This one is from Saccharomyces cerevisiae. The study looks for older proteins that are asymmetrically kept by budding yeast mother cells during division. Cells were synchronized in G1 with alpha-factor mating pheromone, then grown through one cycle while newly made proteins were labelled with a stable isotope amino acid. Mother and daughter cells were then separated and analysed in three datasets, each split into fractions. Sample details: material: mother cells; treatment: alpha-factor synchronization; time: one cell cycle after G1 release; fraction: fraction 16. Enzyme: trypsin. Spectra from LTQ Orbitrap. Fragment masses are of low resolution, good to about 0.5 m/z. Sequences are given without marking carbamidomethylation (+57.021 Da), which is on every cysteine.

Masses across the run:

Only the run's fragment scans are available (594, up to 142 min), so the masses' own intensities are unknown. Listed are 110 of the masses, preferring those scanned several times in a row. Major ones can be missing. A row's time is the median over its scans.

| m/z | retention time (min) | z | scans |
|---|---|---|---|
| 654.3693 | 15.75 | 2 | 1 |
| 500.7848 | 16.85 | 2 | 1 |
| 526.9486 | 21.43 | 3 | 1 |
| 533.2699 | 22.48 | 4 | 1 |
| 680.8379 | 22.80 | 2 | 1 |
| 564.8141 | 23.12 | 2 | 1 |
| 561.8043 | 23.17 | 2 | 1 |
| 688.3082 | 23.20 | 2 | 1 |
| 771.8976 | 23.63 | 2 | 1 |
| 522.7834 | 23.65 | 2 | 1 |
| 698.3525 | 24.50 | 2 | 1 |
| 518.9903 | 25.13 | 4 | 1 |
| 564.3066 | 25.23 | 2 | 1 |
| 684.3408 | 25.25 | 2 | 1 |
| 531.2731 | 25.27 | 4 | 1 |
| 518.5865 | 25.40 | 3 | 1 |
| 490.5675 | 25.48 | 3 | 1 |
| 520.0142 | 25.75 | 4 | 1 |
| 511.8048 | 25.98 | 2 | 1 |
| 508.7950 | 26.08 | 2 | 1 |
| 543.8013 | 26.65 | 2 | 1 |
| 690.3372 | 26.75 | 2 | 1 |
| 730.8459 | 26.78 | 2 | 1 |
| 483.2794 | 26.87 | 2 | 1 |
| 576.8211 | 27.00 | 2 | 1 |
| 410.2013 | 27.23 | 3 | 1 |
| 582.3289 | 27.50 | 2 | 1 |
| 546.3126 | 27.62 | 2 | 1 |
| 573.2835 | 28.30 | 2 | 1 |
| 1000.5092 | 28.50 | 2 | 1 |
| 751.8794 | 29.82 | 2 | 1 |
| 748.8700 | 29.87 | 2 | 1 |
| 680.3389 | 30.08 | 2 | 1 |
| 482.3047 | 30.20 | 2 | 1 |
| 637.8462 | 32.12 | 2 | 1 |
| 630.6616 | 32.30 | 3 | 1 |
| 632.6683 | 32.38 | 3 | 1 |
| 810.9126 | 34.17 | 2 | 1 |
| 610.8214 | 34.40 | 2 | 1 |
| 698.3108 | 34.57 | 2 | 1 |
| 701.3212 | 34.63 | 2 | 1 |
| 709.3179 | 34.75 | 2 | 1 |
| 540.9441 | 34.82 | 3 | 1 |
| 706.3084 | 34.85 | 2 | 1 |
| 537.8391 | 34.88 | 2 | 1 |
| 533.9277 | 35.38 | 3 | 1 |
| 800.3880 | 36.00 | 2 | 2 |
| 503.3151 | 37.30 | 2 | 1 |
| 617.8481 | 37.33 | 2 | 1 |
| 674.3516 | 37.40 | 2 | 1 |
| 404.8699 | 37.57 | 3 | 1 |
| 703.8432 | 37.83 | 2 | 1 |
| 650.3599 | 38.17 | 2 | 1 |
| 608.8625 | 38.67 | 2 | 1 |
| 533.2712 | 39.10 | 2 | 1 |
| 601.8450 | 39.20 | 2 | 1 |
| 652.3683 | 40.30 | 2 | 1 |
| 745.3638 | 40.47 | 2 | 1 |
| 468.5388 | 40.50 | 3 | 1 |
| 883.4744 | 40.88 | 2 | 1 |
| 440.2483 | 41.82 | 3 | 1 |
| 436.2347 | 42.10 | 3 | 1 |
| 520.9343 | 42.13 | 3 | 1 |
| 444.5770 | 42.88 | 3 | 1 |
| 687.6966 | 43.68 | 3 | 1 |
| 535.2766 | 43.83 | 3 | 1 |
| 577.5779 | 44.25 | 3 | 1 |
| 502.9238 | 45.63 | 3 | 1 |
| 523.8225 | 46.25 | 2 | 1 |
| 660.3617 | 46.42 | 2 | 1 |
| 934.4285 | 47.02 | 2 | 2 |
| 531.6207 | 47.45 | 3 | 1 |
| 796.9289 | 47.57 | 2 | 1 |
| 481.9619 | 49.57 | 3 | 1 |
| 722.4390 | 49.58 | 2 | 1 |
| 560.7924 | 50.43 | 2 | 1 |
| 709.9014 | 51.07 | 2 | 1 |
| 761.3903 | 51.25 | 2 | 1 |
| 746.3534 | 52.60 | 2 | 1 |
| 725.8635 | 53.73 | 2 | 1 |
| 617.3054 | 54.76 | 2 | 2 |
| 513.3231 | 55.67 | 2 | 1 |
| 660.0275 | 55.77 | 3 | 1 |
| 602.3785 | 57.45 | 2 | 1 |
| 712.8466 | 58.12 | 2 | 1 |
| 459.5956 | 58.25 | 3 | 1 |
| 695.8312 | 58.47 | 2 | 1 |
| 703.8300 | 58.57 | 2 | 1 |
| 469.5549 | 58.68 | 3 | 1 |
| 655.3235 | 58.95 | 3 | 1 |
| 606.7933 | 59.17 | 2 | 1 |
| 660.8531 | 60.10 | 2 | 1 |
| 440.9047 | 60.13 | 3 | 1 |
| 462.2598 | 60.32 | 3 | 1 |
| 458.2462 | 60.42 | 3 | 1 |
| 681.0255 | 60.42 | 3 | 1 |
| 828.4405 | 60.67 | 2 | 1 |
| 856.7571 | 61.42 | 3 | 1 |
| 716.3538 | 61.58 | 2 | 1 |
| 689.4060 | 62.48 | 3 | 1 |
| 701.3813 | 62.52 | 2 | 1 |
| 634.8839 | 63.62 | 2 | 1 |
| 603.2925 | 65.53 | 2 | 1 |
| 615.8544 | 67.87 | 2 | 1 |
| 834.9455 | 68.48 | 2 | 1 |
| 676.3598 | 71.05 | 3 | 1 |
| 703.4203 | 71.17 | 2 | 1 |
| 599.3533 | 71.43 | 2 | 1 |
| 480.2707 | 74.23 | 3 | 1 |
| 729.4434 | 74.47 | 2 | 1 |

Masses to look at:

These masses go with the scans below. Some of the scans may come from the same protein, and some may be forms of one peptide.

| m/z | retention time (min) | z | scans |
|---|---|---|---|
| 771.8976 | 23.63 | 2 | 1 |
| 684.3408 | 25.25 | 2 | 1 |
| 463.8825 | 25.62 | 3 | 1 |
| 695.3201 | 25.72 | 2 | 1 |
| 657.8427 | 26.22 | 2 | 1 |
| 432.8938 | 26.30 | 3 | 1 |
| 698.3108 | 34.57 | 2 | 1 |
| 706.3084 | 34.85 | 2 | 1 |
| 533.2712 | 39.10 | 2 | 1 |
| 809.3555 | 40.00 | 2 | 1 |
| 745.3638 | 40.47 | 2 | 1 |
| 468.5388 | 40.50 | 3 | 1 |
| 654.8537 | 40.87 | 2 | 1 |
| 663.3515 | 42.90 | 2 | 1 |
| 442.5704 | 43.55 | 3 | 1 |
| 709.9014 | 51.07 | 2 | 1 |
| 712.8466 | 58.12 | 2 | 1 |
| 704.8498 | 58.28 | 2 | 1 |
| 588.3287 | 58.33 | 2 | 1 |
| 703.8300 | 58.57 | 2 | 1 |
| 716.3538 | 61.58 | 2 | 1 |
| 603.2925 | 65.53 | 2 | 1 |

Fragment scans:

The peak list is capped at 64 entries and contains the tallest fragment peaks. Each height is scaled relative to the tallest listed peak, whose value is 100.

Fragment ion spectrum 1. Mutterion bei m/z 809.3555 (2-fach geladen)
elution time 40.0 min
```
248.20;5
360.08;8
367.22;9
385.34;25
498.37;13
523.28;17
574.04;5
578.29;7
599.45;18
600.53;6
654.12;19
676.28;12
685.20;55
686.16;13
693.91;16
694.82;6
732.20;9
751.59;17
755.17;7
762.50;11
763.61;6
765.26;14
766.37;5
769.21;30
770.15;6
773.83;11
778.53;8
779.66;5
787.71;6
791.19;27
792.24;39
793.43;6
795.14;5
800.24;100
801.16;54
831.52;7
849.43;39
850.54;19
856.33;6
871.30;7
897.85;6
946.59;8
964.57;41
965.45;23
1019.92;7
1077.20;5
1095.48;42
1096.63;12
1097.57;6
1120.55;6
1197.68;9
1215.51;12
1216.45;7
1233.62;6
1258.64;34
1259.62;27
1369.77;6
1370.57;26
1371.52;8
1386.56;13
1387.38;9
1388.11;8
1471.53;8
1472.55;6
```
Shortlist:
1. ACQYMDSYTIHTK, probability 0.99
From: rRNA biogenesis protein RRP5 (RRP5, Q05022)
Labelled peaks: 248.20: y2; 360.08: b3; 367.22: y3-H2O; 385.34: y3; 498.37: y4; 523.28: b4; 599.45: y5; 600.53: y5 isotope; 654.12: b5; 693.91: y11++; 762.50: y6; 763.61: y6 isotope; 769.21: b6; 770.15: b6 isotope; 773.83: y12++; 800.24: prec-H2O++; 831.52: y7-H2O; 849.43: y7; 850.54: y7 isotope; 856.33: b7; 946.59: y8-H2O; 964.57: y8; 965.45: y8 isotope; 1095.48: y9; 1096.63: y9 isotope; 1120.55: b9; 1215.51: b10-H2O; 1233.62: b10; 1258.64: y10; 1259.62: y10 isotope; 1369.77: y11-NH3; 1370.57: b11; 1371.52: b11 isotope; 1386.56: y11; 1387.38: y11 isotope; 1471.53: b12; 1472.55: b12 isotope

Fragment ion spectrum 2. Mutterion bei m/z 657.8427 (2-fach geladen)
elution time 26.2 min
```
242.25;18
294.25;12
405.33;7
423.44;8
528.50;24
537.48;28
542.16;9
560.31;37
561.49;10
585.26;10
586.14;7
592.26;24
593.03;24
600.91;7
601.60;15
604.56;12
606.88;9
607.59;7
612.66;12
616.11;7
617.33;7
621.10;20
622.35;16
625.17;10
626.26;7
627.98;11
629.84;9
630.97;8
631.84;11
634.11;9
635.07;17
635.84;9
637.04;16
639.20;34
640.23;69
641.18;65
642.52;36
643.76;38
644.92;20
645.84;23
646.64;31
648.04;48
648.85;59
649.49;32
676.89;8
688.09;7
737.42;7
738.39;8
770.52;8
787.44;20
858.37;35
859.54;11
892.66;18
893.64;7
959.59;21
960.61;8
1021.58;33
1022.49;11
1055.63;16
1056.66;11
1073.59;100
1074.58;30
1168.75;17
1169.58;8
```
Shortlist:
1. IQNTAQVHEFK, probability 0.99
From: Kinesin-like protein KAR3 (KAR3, P17119)
Labelled peaks: 242.25: b2; 294.25: y2; 405.33: y3-H2O; 423.44: y3; 528.50: y9-H2O++ or b5; 537.48: y9++; 560.31: y4; 561.49: y4 isotope; 601.60: y10++; 648.85: prec-H2O++; 737.42: b7-H2O; 738.39: b7-NH3; 787.44: y6; 858.37: y7; 859.54: y7 isotope; 892.66: b8; 893.64: b8 isotope; 959.59: y8; 960.61: y8 isotope; 1021.58: b9; 1022.49: b9 isotope; 1055.63: y9-H2O; 1056.66: y9-H2O isotope; 1073.59: y9; 1074.58: y9 isotope; 1168.75: b10; 1169.58: b10 isotope

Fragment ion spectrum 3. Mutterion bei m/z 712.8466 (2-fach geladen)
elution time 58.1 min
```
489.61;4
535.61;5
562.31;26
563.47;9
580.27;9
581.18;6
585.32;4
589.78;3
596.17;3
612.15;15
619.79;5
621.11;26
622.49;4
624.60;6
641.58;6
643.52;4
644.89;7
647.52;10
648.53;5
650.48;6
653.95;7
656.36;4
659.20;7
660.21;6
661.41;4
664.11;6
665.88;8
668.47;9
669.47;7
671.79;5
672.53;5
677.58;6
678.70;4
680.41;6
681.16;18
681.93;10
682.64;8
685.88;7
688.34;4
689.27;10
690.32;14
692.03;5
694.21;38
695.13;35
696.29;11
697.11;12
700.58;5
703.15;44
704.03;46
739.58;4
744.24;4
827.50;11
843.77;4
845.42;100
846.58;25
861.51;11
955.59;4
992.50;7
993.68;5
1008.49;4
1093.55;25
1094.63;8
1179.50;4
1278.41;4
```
Shortlist:
1. IAM(+15.99)TFPYDSHVK, probability 0.99
From: Putative glycosyltransferase HOC1 (HOC1, P47124)
Labelled peaks: 562.31: b5-H2O; 563.47: b5-H2O isotope; 580.27: b5; 585.32: y5; 621.11: y10++; 647.52: y11-H2O++; 659.20: b6-H2O; 704.03: prec-H2O++; 827.50: y7-H2O; 845.42: y7; 846.58: y7 isotope; 955.59: b8; 992.50: y8; 993.68: y8 isotope; 1093.55: y9; 1094.63: y9 isotope; 1179.50: b10

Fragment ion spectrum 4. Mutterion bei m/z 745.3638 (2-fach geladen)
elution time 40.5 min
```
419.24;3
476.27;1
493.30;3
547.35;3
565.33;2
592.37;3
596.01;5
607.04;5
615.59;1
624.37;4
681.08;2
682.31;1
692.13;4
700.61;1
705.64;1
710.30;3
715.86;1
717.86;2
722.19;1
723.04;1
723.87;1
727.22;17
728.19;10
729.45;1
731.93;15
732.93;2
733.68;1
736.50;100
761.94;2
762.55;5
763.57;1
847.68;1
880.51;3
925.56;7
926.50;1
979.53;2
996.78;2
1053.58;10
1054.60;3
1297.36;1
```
Shortlist:
1. EIGHGAYGIVCSAR, probability 0.99
From: Mitogen-activated protein kinase SLT2/MPK1 (SLT2, Q00772)
Labelled peaks: 419.24: b4-H2O; 493.30: y4; 547.35: b6-H2O; 592.37: y5; 596.01: y11++; 624.37: y12++; 681.08: y13++; 710.30: b7-H2O; 736.50: prec-H2O++; 762.55: y7; 763.57: y7 isotope; 880.51: b9-H2O; 925.56: y8; 926.50: y8 isotope; 1053.58: y10; 1054.60: y10 isotope

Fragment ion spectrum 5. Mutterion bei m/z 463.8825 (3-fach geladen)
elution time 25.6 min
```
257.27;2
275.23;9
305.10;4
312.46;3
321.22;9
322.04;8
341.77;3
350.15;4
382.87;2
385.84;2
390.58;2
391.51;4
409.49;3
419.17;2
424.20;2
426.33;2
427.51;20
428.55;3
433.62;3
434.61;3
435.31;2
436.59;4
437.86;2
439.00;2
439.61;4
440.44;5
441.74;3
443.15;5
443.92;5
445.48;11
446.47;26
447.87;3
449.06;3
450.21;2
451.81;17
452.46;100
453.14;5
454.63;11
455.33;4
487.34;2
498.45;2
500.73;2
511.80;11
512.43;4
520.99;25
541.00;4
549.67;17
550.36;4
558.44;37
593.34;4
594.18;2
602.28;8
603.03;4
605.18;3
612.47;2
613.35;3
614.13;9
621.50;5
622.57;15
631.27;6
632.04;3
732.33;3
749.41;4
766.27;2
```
Shortlist:
1. WYHFDHNDKK, probability 0.99
From: Proteasome subunit beta type-6 (PRE7, P23724)
Labelled peaks: 275.23: y2; 321.22: y5++; 350.15: b2; 452.46: y7++; 511.80: y8-H2O++; 520.99: y8++; 549.67: b8-NH3++ or b8-H2O++; 558.44: b8++; 622.57: b9++; 749.41: b5

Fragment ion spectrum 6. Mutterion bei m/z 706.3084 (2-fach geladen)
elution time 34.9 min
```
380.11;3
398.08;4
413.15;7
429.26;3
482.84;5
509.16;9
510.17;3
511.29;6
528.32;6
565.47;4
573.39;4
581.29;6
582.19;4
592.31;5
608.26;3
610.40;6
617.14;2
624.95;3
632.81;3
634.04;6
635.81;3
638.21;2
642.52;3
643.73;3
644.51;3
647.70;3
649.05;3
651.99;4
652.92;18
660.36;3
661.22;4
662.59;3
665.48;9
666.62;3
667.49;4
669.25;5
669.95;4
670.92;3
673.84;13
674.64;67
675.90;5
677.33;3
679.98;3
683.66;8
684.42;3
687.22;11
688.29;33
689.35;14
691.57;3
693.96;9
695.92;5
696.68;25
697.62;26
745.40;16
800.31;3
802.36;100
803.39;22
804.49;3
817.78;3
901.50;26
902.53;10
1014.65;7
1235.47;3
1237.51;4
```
Shortlist:
1. YSM(+15.99)LVGGCDTHR, probability 0.99
From: Nicotinate-nucleotide pyrophosphorylase [carboxylating] (BNA6, P43619)
Labelled peaks: 380.11: b3-H2O; 528.32: y4; 581.29: y10++; 592.31: b5-H2O; 610.40: b5; 667.49: b6; 688.29: y5; 689.35: y5 isotope; 697.62: prec-H2O++; 745.40: y6; 802.36: y7; 803.39: y7 isotope; 901.50: y8; 902.53: y8 isotope; 1014.65: y9; 1237.51: b11

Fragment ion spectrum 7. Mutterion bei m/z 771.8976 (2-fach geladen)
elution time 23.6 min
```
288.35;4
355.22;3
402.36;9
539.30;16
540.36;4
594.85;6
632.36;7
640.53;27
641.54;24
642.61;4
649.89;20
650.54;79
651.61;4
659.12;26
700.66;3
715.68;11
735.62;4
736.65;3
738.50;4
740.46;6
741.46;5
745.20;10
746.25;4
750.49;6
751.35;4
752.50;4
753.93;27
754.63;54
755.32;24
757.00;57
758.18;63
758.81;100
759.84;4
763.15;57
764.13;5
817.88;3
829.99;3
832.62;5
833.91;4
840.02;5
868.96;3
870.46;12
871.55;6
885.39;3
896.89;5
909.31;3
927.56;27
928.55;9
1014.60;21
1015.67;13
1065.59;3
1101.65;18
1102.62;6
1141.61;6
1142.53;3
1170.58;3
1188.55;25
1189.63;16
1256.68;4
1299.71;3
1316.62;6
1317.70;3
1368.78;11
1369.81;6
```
Shortlist:
1. IIQSSSGTETHNIR, probability 0.99
From: ATPase synthesis protein 25, mitochondrial (ATP25, Q03153)
Labelled peaks: 288.35: y2; 355.22: b3; 402.36: y3; 539.30: y4; 540.36: y4 isotope; 594.85: y11++; 640.53: y5; 649.89: y12-H2O++; 659.12: y12++; 715.68: y13++; 763.15: prec-H2O++; 870.46: y7; 871.55: y7 isotope; 927.56: y8; 928.55: y8 isotope; 1014.60: y9; 1015.67: y9 isotope; 1101.65: y10; 1102.62: y10 isotope; 1141.61: b11; 1142.53: b11 isotope; 1170.58: y11-H2O; 1188.55: y11; 1189.63: y11 isotope; 1299.71: y12-NH3; 1316.62: y12; 1317.70: y12 isotope; 1368.78: b13; 1369.81: b13 isotope

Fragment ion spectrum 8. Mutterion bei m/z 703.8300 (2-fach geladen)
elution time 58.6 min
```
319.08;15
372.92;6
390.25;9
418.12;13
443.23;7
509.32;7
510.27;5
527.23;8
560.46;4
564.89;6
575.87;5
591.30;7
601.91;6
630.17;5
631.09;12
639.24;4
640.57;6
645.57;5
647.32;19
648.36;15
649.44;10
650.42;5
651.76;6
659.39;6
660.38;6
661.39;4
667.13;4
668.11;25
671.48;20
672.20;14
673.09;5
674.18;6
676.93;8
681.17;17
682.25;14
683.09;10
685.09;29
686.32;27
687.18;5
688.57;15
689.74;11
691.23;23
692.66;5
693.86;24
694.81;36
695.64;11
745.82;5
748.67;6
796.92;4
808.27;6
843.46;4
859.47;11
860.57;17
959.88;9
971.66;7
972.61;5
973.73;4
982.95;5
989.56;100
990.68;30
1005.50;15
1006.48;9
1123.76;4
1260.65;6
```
Shortlist:
1. M(+15.99)GNVPFANEFHK, probability 0.99
From: Exportin-1 (CRM1, P30822)
Labelled peaks: 319.08: b3; 390.25: a4; 418.12: b4; 560.46: y4; 601.91: y10++; 674.18: y5; 694.81: prec-H2O++; 989.56: y8; 990.68: y8 isotope; 1260.65: b11

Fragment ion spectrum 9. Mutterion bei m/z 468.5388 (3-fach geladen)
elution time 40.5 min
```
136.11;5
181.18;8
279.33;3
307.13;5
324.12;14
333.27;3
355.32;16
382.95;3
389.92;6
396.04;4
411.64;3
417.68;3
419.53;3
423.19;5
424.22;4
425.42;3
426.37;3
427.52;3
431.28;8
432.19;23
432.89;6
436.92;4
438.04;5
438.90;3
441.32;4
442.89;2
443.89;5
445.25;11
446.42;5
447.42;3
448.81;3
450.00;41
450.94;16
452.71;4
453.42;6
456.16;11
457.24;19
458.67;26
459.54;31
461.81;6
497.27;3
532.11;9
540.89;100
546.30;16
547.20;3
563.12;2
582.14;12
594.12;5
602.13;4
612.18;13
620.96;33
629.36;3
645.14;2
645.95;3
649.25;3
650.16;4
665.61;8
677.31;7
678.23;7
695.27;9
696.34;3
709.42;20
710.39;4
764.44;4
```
Shortlist:
1. YCSGNIYDFHK, probability 0.99
From: Nucleoporin NUP192 (NUP192, P47054)
Labelled peaks: 324.12: b2; 355.32: y5++; 431.28: y3; 497.27: y8++; 540.89: y9++; 546.30: y4; 547.20: y4 isotope; 582.14: b5; 620.96: y10++; 629.36: b10++; 677.31: b6-H2O; 695.27: b6; 696.34: b6 isotope; 709.42: y5; 710.39: y5 isotope

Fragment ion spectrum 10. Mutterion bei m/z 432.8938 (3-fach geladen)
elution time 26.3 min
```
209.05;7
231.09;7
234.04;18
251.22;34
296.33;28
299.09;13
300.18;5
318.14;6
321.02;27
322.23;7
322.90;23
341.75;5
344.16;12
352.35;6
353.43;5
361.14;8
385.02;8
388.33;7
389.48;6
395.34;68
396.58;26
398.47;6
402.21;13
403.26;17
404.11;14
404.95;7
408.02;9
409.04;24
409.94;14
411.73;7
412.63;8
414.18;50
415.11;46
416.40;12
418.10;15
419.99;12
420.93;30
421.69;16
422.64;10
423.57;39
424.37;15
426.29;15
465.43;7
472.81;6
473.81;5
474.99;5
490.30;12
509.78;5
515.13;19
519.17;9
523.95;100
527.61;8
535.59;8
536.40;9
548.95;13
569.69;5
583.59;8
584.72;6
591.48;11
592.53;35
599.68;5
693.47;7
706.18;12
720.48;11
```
Shortlist:
1. IHYYETHLSK(+6.02), probability 0.99
From: Bud site selection protein 22 (BUD22, Q04347)
Labelled peaks: 251.22: b2; 296.33: y5++; 395.34: y9+++ or b6-H2O++; 414.18: b3; 472.81: b7++; 490.30: y4; 523.95: y8++; 591.48: y5; 592.53: y9++; 706.18: b5; 720.48: y6

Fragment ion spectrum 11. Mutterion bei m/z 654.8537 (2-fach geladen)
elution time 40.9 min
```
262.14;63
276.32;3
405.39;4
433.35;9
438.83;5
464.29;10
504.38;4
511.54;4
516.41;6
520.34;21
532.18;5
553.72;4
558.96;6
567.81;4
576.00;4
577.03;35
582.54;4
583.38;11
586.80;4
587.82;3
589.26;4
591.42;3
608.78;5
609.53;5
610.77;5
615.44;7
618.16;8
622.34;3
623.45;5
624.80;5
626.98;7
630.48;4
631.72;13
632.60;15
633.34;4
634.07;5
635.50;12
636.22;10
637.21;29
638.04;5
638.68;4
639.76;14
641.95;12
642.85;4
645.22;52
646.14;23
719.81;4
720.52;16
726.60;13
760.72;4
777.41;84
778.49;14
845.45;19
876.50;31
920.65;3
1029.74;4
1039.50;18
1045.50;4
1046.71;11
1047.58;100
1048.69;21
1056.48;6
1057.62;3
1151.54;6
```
Shortlist:
1. GVIYVGHLSDSR(+6.02), probability 0.99
From: rRNA biogenesis protein RRP5 (RRP5, Q05022)
Labelled peaks: 405.39: a4; 433.35: b4; 438.83: y8++; 504.38: a5; 520.34: y9++; 532.18: b5; 577.03: y10++; 583.38: y5; 589.26: b6; 720.52: y6; 726.60: b7; 777.41: y7; 778.49: y7 isotope; 876.50: y8; 1039.50: y9

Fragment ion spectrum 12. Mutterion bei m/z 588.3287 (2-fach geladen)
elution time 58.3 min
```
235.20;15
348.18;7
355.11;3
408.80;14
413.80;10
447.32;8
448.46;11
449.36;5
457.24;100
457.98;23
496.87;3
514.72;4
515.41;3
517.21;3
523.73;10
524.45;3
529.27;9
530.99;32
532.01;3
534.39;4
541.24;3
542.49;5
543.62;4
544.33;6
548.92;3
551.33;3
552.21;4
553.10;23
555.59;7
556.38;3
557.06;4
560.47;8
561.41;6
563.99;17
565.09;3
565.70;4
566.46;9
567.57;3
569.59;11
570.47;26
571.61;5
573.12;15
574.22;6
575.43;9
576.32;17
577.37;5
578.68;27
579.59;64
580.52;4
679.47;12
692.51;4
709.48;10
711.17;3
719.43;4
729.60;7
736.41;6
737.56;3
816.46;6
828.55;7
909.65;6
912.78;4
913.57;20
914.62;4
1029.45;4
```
Shortlist:
1. DFPHLIVSNK(+6.02), probability 0.95
From: Translocation protein SEC62 (SEC62, P21825)
Labelled peaks: 235.20: a2; 408.80: y7++; 448.46: y8-H2O++; 457.24: y8++; 530.99: y9++; 566.46: y5; 567.57: y5 isotope; 579.59: prec-H2O++; 679.47: y6; 816.46: y7; 909.65: b8; 913.57: y8; 914.62: y8 isotope

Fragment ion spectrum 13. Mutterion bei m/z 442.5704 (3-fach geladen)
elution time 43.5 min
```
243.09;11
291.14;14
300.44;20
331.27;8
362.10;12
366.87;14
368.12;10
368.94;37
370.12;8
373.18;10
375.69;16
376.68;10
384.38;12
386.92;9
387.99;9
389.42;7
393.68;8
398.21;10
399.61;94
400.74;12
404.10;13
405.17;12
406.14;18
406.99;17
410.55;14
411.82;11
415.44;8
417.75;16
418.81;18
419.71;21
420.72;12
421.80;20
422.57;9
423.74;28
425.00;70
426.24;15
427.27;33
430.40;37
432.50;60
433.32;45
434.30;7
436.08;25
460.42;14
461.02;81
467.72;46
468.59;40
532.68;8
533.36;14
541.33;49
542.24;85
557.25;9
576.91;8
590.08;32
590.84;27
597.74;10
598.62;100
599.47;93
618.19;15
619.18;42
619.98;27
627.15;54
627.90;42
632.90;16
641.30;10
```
Shortlist:
1. AGNYALHPEVVR, probability 0.98
From: NADPH dehydrogenase 3 (OYE3, P41816)
Labelled peaks: 243.09: b3; 368.94: y6++; 373.18: y3; 406.14: b4; 461.02: y8++; 542.24: y9++

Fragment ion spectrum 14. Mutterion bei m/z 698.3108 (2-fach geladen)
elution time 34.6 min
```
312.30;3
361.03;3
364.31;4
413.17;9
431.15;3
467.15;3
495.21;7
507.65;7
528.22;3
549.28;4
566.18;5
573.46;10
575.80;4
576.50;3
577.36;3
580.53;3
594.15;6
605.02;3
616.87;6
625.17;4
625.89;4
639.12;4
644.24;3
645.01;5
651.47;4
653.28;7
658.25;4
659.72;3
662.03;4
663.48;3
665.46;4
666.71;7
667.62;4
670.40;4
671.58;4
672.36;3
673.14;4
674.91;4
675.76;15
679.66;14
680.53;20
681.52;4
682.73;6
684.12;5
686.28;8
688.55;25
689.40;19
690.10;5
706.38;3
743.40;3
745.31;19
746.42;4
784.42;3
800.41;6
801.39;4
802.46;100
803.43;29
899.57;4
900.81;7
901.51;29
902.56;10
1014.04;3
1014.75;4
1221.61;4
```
Relative to scan 6, this peptide measures about 16.00 Da lighter. Shared peaks include scan 6's y4, y6, y7 and y8. Shifted by that mass, divided by the ion's charge: scan 6's b5 to 594.15, b6 to 651.47, b11 to 1221.61, y10++ to 573.46.
Shortlist:
1. YSMLVGGCDTHR, probability 0.99
From: Nicotinate-nucleotide pyrophosphorylase [carboxylating] (BNA6, P43619)
Labelled peaks: 312.30: y2; 413.17: y3; 467.15: a4; 495.21: b4; 528.22: y4; 573.46: y10++; 594.15: b5; 651.47: b6; 745.31: y6; 746.42: y6 isotope; 784.42: y7-H2O; 802.46: y7; 803.43: y7 isotope; 901.51: y8; 902.56: y8 isotope; 1221.61: b11

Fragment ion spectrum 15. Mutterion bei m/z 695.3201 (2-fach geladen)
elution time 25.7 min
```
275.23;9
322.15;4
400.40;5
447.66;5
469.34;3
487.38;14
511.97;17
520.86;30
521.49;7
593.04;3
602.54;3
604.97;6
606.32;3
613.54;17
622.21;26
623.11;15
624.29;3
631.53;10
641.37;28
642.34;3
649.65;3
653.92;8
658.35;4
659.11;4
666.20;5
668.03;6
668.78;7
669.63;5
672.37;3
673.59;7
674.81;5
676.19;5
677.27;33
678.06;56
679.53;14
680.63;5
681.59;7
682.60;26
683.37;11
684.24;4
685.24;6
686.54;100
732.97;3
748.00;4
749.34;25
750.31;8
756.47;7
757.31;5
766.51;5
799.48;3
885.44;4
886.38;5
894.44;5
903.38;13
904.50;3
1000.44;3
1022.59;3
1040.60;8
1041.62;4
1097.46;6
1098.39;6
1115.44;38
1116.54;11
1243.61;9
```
The same neutral mass as scan 5, at another charge and at about the same time. Shared peaks include scan 5's b5, b9++, y2 and y8++.
Shortlist:
1. WYHFDHNDKK, probability 0.99
From: Proteasome subunit beta type-6 (PRE7, P23724)
Labelled peaks: 275.23: y2; 322.15: a2; 469.34: b3-H2O; 487.38: b3 or y4-NH3; 511.97: y8-H2O++; 520.86: y8++; 606.32: a4; 622.21: b9++; 641.37: y5; 642.34: y5 isotope; 686.54: prec-H2O++; 749.34: b5; 750.31: b5 isotope; 756.47: y6; 885.44: y7-H2O; 886.38: b6; 903.38: y7; 904.50: y7 isotope; 1000.44: b7; 1022.59: y8-H2O; 1040.60: y8; 1041.62: y8 isotope; 1097.46: b8-H2O; 1098.39: b8-NH3; 1115.44: b8; 1116.54: b8 isotope; 1243.61: b9

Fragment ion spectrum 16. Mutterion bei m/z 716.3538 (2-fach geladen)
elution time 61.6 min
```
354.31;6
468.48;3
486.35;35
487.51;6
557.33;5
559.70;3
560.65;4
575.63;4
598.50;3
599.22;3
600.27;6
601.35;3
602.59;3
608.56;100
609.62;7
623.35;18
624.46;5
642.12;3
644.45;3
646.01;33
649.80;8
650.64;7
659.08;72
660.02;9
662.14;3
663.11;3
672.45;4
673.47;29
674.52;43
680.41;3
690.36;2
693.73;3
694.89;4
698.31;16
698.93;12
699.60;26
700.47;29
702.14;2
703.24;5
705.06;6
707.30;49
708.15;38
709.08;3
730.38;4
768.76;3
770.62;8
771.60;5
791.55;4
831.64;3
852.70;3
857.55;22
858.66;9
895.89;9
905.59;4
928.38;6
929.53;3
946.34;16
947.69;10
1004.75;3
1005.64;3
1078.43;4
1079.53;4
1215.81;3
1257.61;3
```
Shortlist:
1. DTPNFSFHPTIR, probability 0.99
From: Serine/threonine-protein kinase TDA1 (TDA1, Q03533)
Labelled peaks: 486.35: y4; 487.51: y4 isotope; 557.33: b5-H2O; 608.56: y10++; 623.35: y5; 624.46: y5 isotope; 644.45: b6-H2O; 659.08: y11++; 707.30: prec-H2O++; 770.62: y6; 771.60: y6 isotope; 857.55: y7; 858.66: y7 isotope; 928.38: b8-H2O; 946.34: b8; 1215.81: y10; 1257.61: b11

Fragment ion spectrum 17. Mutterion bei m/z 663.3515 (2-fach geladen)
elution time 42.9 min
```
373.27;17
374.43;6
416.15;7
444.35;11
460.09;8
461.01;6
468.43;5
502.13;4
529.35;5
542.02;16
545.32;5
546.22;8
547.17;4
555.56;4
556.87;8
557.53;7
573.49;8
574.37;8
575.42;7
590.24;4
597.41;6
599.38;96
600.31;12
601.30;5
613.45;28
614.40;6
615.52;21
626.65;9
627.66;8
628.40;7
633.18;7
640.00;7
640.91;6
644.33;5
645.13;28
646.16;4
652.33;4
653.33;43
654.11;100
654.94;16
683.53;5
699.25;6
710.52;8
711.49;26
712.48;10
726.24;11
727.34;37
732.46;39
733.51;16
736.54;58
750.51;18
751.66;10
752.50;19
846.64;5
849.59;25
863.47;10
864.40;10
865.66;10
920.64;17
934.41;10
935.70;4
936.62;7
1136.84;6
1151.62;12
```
Shortlist:
1. AGNYALHPEVVR, probability 0.99
From: NADPH dehydrogenase 3 (OYE3, P41816)
Labelled peaks: 373.27: y3; 374.43: y3 isotope; 590.24: b6; 599.38: y5; 600.31: y5 isotope; 654.11: prec-H2O++; 727.34: b7; 736.54: y6; 849.59: y7; 920.64: y8; 1151.62: b11

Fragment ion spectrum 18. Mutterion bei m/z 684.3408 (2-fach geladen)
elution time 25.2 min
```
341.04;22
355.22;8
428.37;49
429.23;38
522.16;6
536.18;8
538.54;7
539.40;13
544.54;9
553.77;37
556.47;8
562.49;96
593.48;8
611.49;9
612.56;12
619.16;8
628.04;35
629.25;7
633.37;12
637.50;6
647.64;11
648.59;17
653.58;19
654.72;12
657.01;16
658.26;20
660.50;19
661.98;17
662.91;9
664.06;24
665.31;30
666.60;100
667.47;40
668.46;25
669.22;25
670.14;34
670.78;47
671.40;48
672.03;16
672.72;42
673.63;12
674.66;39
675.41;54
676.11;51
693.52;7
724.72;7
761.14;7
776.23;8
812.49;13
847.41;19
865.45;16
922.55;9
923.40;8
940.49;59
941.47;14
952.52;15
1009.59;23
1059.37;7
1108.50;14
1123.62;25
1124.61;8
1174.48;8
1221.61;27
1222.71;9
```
Shortlist:
1. IMNGSGDHQPALK, probability 0.99
From: Mitochondrial dicarboxylate transporter (DIC1, Q06143)
Labelled peaks: 428.37: y4; 538.54: y5-H2O; 539.40: y5-NH3; 556.47: y5; 562.49: y11++; 611.49: b12++; 628.04: y12++; 658.26: b7-NH3; 675.41: prec-H2O++; 693.52: y6; 812.49: b8; 865.45: y8; 922.55: b9-H2O; 940.49: b9; 941.47: b9 isotope; 952.52: y9; 1009.59: y10; 1108.50: b11; 1123.62: y11; 1124.61: y11 isotope; 1221.61: b12; 1222.71: b12 isotope

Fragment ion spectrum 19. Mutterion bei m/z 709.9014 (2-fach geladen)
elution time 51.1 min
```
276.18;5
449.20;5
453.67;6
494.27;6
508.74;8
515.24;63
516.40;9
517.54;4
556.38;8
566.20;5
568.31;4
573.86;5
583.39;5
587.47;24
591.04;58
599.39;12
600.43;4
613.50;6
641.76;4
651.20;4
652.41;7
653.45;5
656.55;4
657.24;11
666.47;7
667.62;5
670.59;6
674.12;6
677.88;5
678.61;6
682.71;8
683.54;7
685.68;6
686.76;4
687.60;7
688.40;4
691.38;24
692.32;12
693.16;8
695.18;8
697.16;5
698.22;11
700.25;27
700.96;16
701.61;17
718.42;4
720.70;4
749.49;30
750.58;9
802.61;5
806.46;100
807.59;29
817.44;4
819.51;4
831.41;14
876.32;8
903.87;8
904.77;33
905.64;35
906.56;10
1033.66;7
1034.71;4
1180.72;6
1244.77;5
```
Shortlist: no confident match

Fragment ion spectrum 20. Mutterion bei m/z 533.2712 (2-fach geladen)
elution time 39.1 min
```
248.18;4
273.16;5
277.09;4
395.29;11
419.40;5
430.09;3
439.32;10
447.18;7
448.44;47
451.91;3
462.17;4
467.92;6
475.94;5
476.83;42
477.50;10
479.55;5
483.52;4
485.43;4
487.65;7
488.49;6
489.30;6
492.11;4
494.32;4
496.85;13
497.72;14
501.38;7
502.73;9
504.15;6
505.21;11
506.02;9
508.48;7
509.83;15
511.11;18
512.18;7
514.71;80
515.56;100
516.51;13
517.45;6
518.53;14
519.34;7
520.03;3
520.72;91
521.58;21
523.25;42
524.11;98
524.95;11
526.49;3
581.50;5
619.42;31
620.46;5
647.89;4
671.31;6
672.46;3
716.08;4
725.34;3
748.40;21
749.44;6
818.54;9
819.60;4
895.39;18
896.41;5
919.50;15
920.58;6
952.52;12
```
Shortlist:
1. LGFESHFTK, probability 0.99
From: U3 small nucleolar RNA-associated protein 21 (UTP21, Q06078)
Labelled peaks: 248.18: y2; 395.29: y3; 439.32: y7-H2O++; 448.44: y7++; 476.83: y8++; 524.11: prec-H2O++; 619.42: y5; 620.46: y5 isotope; 671.31: b6; 672.46: b6 isotope; 748.40: y6; 749.44: y6 isotope; 818.54: b7; 819.60: b7 isotope; 895.39: y7; 896.41: y7 isotope; 919.50: b8; 920.58: b8 isotope; 952.52: y8

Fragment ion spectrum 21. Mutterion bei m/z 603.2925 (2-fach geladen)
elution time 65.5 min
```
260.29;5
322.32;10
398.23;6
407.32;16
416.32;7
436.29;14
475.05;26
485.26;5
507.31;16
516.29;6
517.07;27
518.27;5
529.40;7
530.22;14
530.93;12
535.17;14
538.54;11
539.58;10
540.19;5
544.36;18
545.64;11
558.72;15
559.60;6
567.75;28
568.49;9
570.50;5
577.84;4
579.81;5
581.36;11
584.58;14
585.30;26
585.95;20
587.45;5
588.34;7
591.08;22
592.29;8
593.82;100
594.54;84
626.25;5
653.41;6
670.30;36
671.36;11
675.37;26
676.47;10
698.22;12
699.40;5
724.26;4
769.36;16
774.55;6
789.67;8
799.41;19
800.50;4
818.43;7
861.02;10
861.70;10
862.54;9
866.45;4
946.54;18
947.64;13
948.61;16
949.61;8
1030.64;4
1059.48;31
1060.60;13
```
Shortlist:
1. AGESWMHFIK, probability 0.99
From: Delta(24(24(1)))-sterol reductase ERG4 (ERG4, P25340)
Labelled peaks: 260.29: y2; 407.32: y3; 475.05: y7++; 544.36: y4; 567.75: y9++; 593.82: prec-H2O++; 675.37: y5; 676.47: y5 isotope; 799.41: b7; 800.50: b7 isotope; 946.54: b8; 947.64: b8 isotope; 948.61: y7; 949.61: y7 isotope; 1059.48: b9; 1060.60: b9 isotope

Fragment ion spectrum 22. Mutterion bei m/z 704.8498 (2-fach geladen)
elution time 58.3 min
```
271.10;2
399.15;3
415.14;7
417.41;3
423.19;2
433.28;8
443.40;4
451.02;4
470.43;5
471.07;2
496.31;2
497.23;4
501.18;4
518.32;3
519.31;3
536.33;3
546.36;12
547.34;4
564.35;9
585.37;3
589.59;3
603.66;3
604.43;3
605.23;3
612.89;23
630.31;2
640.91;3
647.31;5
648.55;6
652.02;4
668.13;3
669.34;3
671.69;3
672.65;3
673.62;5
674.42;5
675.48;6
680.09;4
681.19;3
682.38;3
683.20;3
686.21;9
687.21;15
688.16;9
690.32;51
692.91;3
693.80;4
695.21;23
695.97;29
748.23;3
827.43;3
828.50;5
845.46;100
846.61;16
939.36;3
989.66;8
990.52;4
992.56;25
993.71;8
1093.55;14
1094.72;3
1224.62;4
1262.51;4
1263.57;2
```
Against scan 3, this peptide measures about 15.99 Da lighter. The peaks in common include scan 3's y5, y7, y8 and y9. Shifted by that mass, divided by the ion's charge: that scan's b5 to 564.35, y10++ to 612.89.
Shortlist:
1. IAMTFPYDSHVK, probability 0.99
From: Putative glycosyltransferase HOC1 (HOC1, P47124)
Labelled peaks: 417.41: b4; 470.43: y4; 536.33: a5; 546.36: b5-H2O; 564.35: b5; 585.37: y5; 612.89: y10++; 695.97: prec-H2O++; 827.43: y7-H2O; 828.50: y7-NH3; 845.46: y7; 846.61: y7 isotope; 992.56: y8; 993.71: y8 isotope; 1093.55: y9; 1094.72: y9 isotope; 1224.62: y10

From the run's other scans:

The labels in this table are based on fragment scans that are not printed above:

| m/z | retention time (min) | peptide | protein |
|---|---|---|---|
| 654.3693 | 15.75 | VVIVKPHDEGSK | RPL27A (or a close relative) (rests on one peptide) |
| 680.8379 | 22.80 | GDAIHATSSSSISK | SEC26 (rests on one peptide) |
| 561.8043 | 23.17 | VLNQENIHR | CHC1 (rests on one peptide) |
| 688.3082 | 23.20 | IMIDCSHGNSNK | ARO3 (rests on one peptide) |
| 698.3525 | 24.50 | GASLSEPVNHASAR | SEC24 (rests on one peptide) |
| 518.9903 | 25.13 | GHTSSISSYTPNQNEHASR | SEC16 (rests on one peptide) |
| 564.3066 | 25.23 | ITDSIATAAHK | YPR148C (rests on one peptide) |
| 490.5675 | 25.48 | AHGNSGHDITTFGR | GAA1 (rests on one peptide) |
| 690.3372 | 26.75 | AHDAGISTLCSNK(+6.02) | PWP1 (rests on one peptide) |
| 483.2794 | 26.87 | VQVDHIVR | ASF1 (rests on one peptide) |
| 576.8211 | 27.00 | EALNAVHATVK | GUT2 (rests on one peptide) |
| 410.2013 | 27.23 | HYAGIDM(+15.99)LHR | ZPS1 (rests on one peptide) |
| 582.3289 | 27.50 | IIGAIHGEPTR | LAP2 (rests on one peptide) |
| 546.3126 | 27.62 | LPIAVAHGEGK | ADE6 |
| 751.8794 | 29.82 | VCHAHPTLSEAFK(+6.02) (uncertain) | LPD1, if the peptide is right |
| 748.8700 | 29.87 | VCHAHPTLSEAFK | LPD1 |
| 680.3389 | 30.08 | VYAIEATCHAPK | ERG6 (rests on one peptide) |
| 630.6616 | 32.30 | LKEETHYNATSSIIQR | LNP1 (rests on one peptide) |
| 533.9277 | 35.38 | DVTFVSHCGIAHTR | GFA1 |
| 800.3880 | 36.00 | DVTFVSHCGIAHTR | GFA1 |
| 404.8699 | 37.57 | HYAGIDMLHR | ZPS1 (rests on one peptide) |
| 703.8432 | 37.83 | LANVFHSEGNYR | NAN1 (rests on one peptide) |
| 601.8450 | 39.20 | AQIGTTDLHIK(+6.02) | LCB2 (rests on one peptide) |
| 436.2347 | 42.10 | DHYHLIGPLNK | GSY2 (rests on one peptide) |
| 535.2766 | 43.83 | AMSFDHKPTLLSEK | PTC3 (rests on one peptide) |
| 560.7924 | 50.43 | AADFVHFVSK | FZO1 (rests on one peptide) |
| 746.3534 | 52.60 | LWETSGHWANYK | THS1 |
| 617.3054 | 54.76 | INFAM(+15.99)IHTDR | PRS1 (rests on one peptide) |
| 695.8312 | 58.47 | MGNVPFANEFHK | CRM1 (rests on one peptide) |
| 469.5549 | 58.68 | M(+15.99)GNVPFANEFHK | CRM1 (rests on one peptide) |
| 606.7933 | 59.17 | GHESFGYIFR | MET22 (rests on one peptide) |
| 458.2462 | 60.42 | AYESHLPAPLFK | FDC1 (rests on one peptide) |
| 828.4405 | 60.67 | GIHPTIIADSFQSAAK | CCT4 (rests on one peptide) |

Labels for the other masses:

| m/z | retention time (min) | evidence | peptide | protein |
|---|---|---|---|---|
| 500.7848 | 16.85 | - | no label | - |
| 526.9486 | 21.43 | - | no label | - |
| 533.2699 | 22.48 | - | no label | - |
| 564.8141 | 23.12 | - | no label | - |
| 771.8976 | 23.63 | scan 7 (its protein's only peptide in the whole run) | IIQSSSGTETHNIR | ATP25 (rests on one peptide) |
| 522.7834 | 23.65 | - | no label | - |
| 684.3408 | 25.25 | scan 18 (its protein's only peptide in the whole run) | IMNGSGDHQPALK | DIC1 (rests on one peptide) |
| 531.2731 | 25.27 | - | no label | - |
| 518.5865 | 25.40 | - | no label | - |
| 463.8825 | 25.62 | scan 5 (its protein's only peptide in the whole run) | WYHFDHNDKK | PRE7 (rests on one peptide) |
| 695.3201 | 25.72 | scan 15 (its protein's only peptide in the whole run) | WYHFDHNDKK | PRE7 (rests on one peptide) |
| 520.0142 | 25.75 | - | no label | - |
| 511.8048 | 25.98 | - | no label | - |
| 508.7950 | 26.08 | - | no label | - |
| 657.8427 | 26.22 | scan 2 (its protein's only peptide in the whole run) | IQNTAQVHEFK | KAR3 (rests on one peptide) |
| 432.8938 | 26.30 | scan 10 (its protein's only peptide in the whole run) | IHYYETHLSK(+6.02) | BUD22 (rests on one peptide) |
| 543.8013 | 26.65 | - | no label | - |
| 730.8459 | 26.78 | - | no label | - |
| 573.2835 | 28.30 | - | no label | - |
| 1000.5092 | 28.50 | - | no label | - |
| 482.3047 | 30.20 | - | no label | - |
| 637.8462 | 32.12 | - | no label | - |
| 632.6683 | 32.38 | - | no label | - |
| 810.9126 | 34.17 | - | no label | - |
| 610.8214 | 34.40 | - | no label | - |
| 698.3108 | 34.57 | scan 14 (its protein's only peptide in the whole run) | YSMLVGGCDTHR | BNA6 (rests on one peptide) |
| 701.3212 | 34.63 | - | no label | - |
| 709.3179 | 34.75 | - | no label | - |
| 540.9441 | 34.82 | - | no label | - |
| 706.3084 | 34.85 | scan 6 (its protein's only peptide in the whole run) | YSM(+15.99)LVGGCDTHR | BNA6 (rests on one peptide) |
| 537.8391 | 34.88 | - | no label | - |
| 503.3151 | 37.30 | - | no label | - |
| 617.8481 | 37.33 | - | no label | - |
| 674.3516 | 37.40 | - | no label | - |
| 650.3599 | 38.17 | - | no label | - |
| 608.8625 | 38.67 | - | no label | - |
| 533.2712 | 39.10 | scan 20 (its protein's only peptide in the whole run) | LGFESHFTK | UTP21 (rests on one peptide) |
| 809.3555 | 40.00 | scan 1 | ACQYMDSYTIHTK | RRP5 |
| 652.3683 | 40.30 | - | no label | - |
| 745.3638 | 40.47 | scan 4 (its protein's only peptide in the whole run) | EIGHGAYGIVCSAR | SLT2 (rests on one peptide) |
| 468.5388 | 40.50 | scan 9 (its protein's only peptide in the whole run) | YCSGNIYDFHK | NUP192 (rests on one peptide) |
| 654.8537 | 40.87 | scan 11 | GVIYVGHLSDSR(+6.02) | RRP5 |
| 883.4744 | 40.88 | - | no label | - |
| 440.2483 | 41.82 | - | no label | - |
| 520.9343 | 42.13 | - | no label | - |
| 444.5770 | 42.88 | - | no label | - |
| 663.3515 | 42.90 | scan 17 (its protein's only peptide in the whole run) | AGNYALHPEVVR | OYE3 (rests on one peptide) |
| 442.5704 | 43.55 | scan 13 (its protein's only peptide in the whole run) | AGNYALHPEVVR | OYE3 (rests on one peptide) |
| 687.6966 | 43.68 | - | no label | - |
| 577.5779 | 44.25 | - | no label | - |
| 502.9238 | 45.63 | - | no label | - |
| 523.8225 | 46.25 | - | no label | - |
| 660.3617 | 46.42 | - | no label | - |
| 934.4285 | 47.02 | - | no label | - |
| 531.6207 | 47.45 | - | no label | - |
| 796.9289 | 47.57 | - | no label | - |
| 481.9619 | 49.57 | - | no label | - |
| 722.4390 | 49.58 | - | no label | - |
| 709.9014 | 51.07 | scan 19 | no label | - |
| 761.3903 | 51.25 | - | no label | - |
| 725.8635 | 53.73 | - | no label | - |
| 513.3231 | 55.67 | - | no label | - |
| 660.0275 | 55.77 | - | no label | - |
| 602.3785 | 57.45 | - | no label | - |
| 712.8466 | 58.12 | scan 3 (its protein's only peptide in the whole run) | IAM(+15.99)TFPYDSHVK | HOC1 (rests on one peptide) |
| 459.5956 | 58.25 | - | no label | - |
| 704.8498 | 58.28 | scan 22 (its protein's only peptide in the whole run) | IAMTFPYDSHVK | HOC1 (rests on one peptide) |
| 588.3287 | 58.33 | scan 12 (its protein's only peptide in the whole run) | DFPHLIVSNK(+6.02) | SEC62 (rests on one peptide) |
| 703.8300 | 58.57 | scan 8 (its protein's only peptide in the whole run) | M(+15.99)GNVPFANEFHK | CRM1 (rests on one peptide) |
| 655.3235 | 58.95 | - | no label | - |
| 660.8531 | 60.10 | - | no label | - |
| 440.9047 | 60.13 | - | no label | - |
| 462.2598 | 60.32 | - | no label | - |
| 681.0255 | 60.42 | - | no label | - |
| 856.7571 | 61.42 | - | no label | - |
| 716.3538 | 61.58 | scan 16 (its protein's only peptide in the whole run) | DTPNFSFHPTIR | TDA1 (rests on one peptide) |
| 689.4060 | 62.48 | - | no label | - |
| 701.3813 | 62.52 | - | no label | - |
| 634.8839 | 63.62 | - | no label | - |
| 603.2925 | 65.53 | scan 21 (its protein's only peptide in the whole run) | AGESWMHFIK | ERG4 (rests on one peptide) |
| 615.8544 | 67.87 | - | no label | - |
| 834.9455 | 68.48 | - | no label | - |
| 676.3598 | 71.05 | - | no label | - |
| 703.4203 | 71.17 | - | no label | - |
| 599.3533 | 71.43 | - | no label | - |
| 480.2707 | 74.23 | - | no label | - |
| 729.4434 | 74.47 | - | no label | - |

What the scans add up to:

- Scans 1 and 11: 2 peptides of rRNA biogenesis protein RRP5 (RRP5, Q05022). These scans cover residues 722-733 and 1540-1552 of its 1729 residues.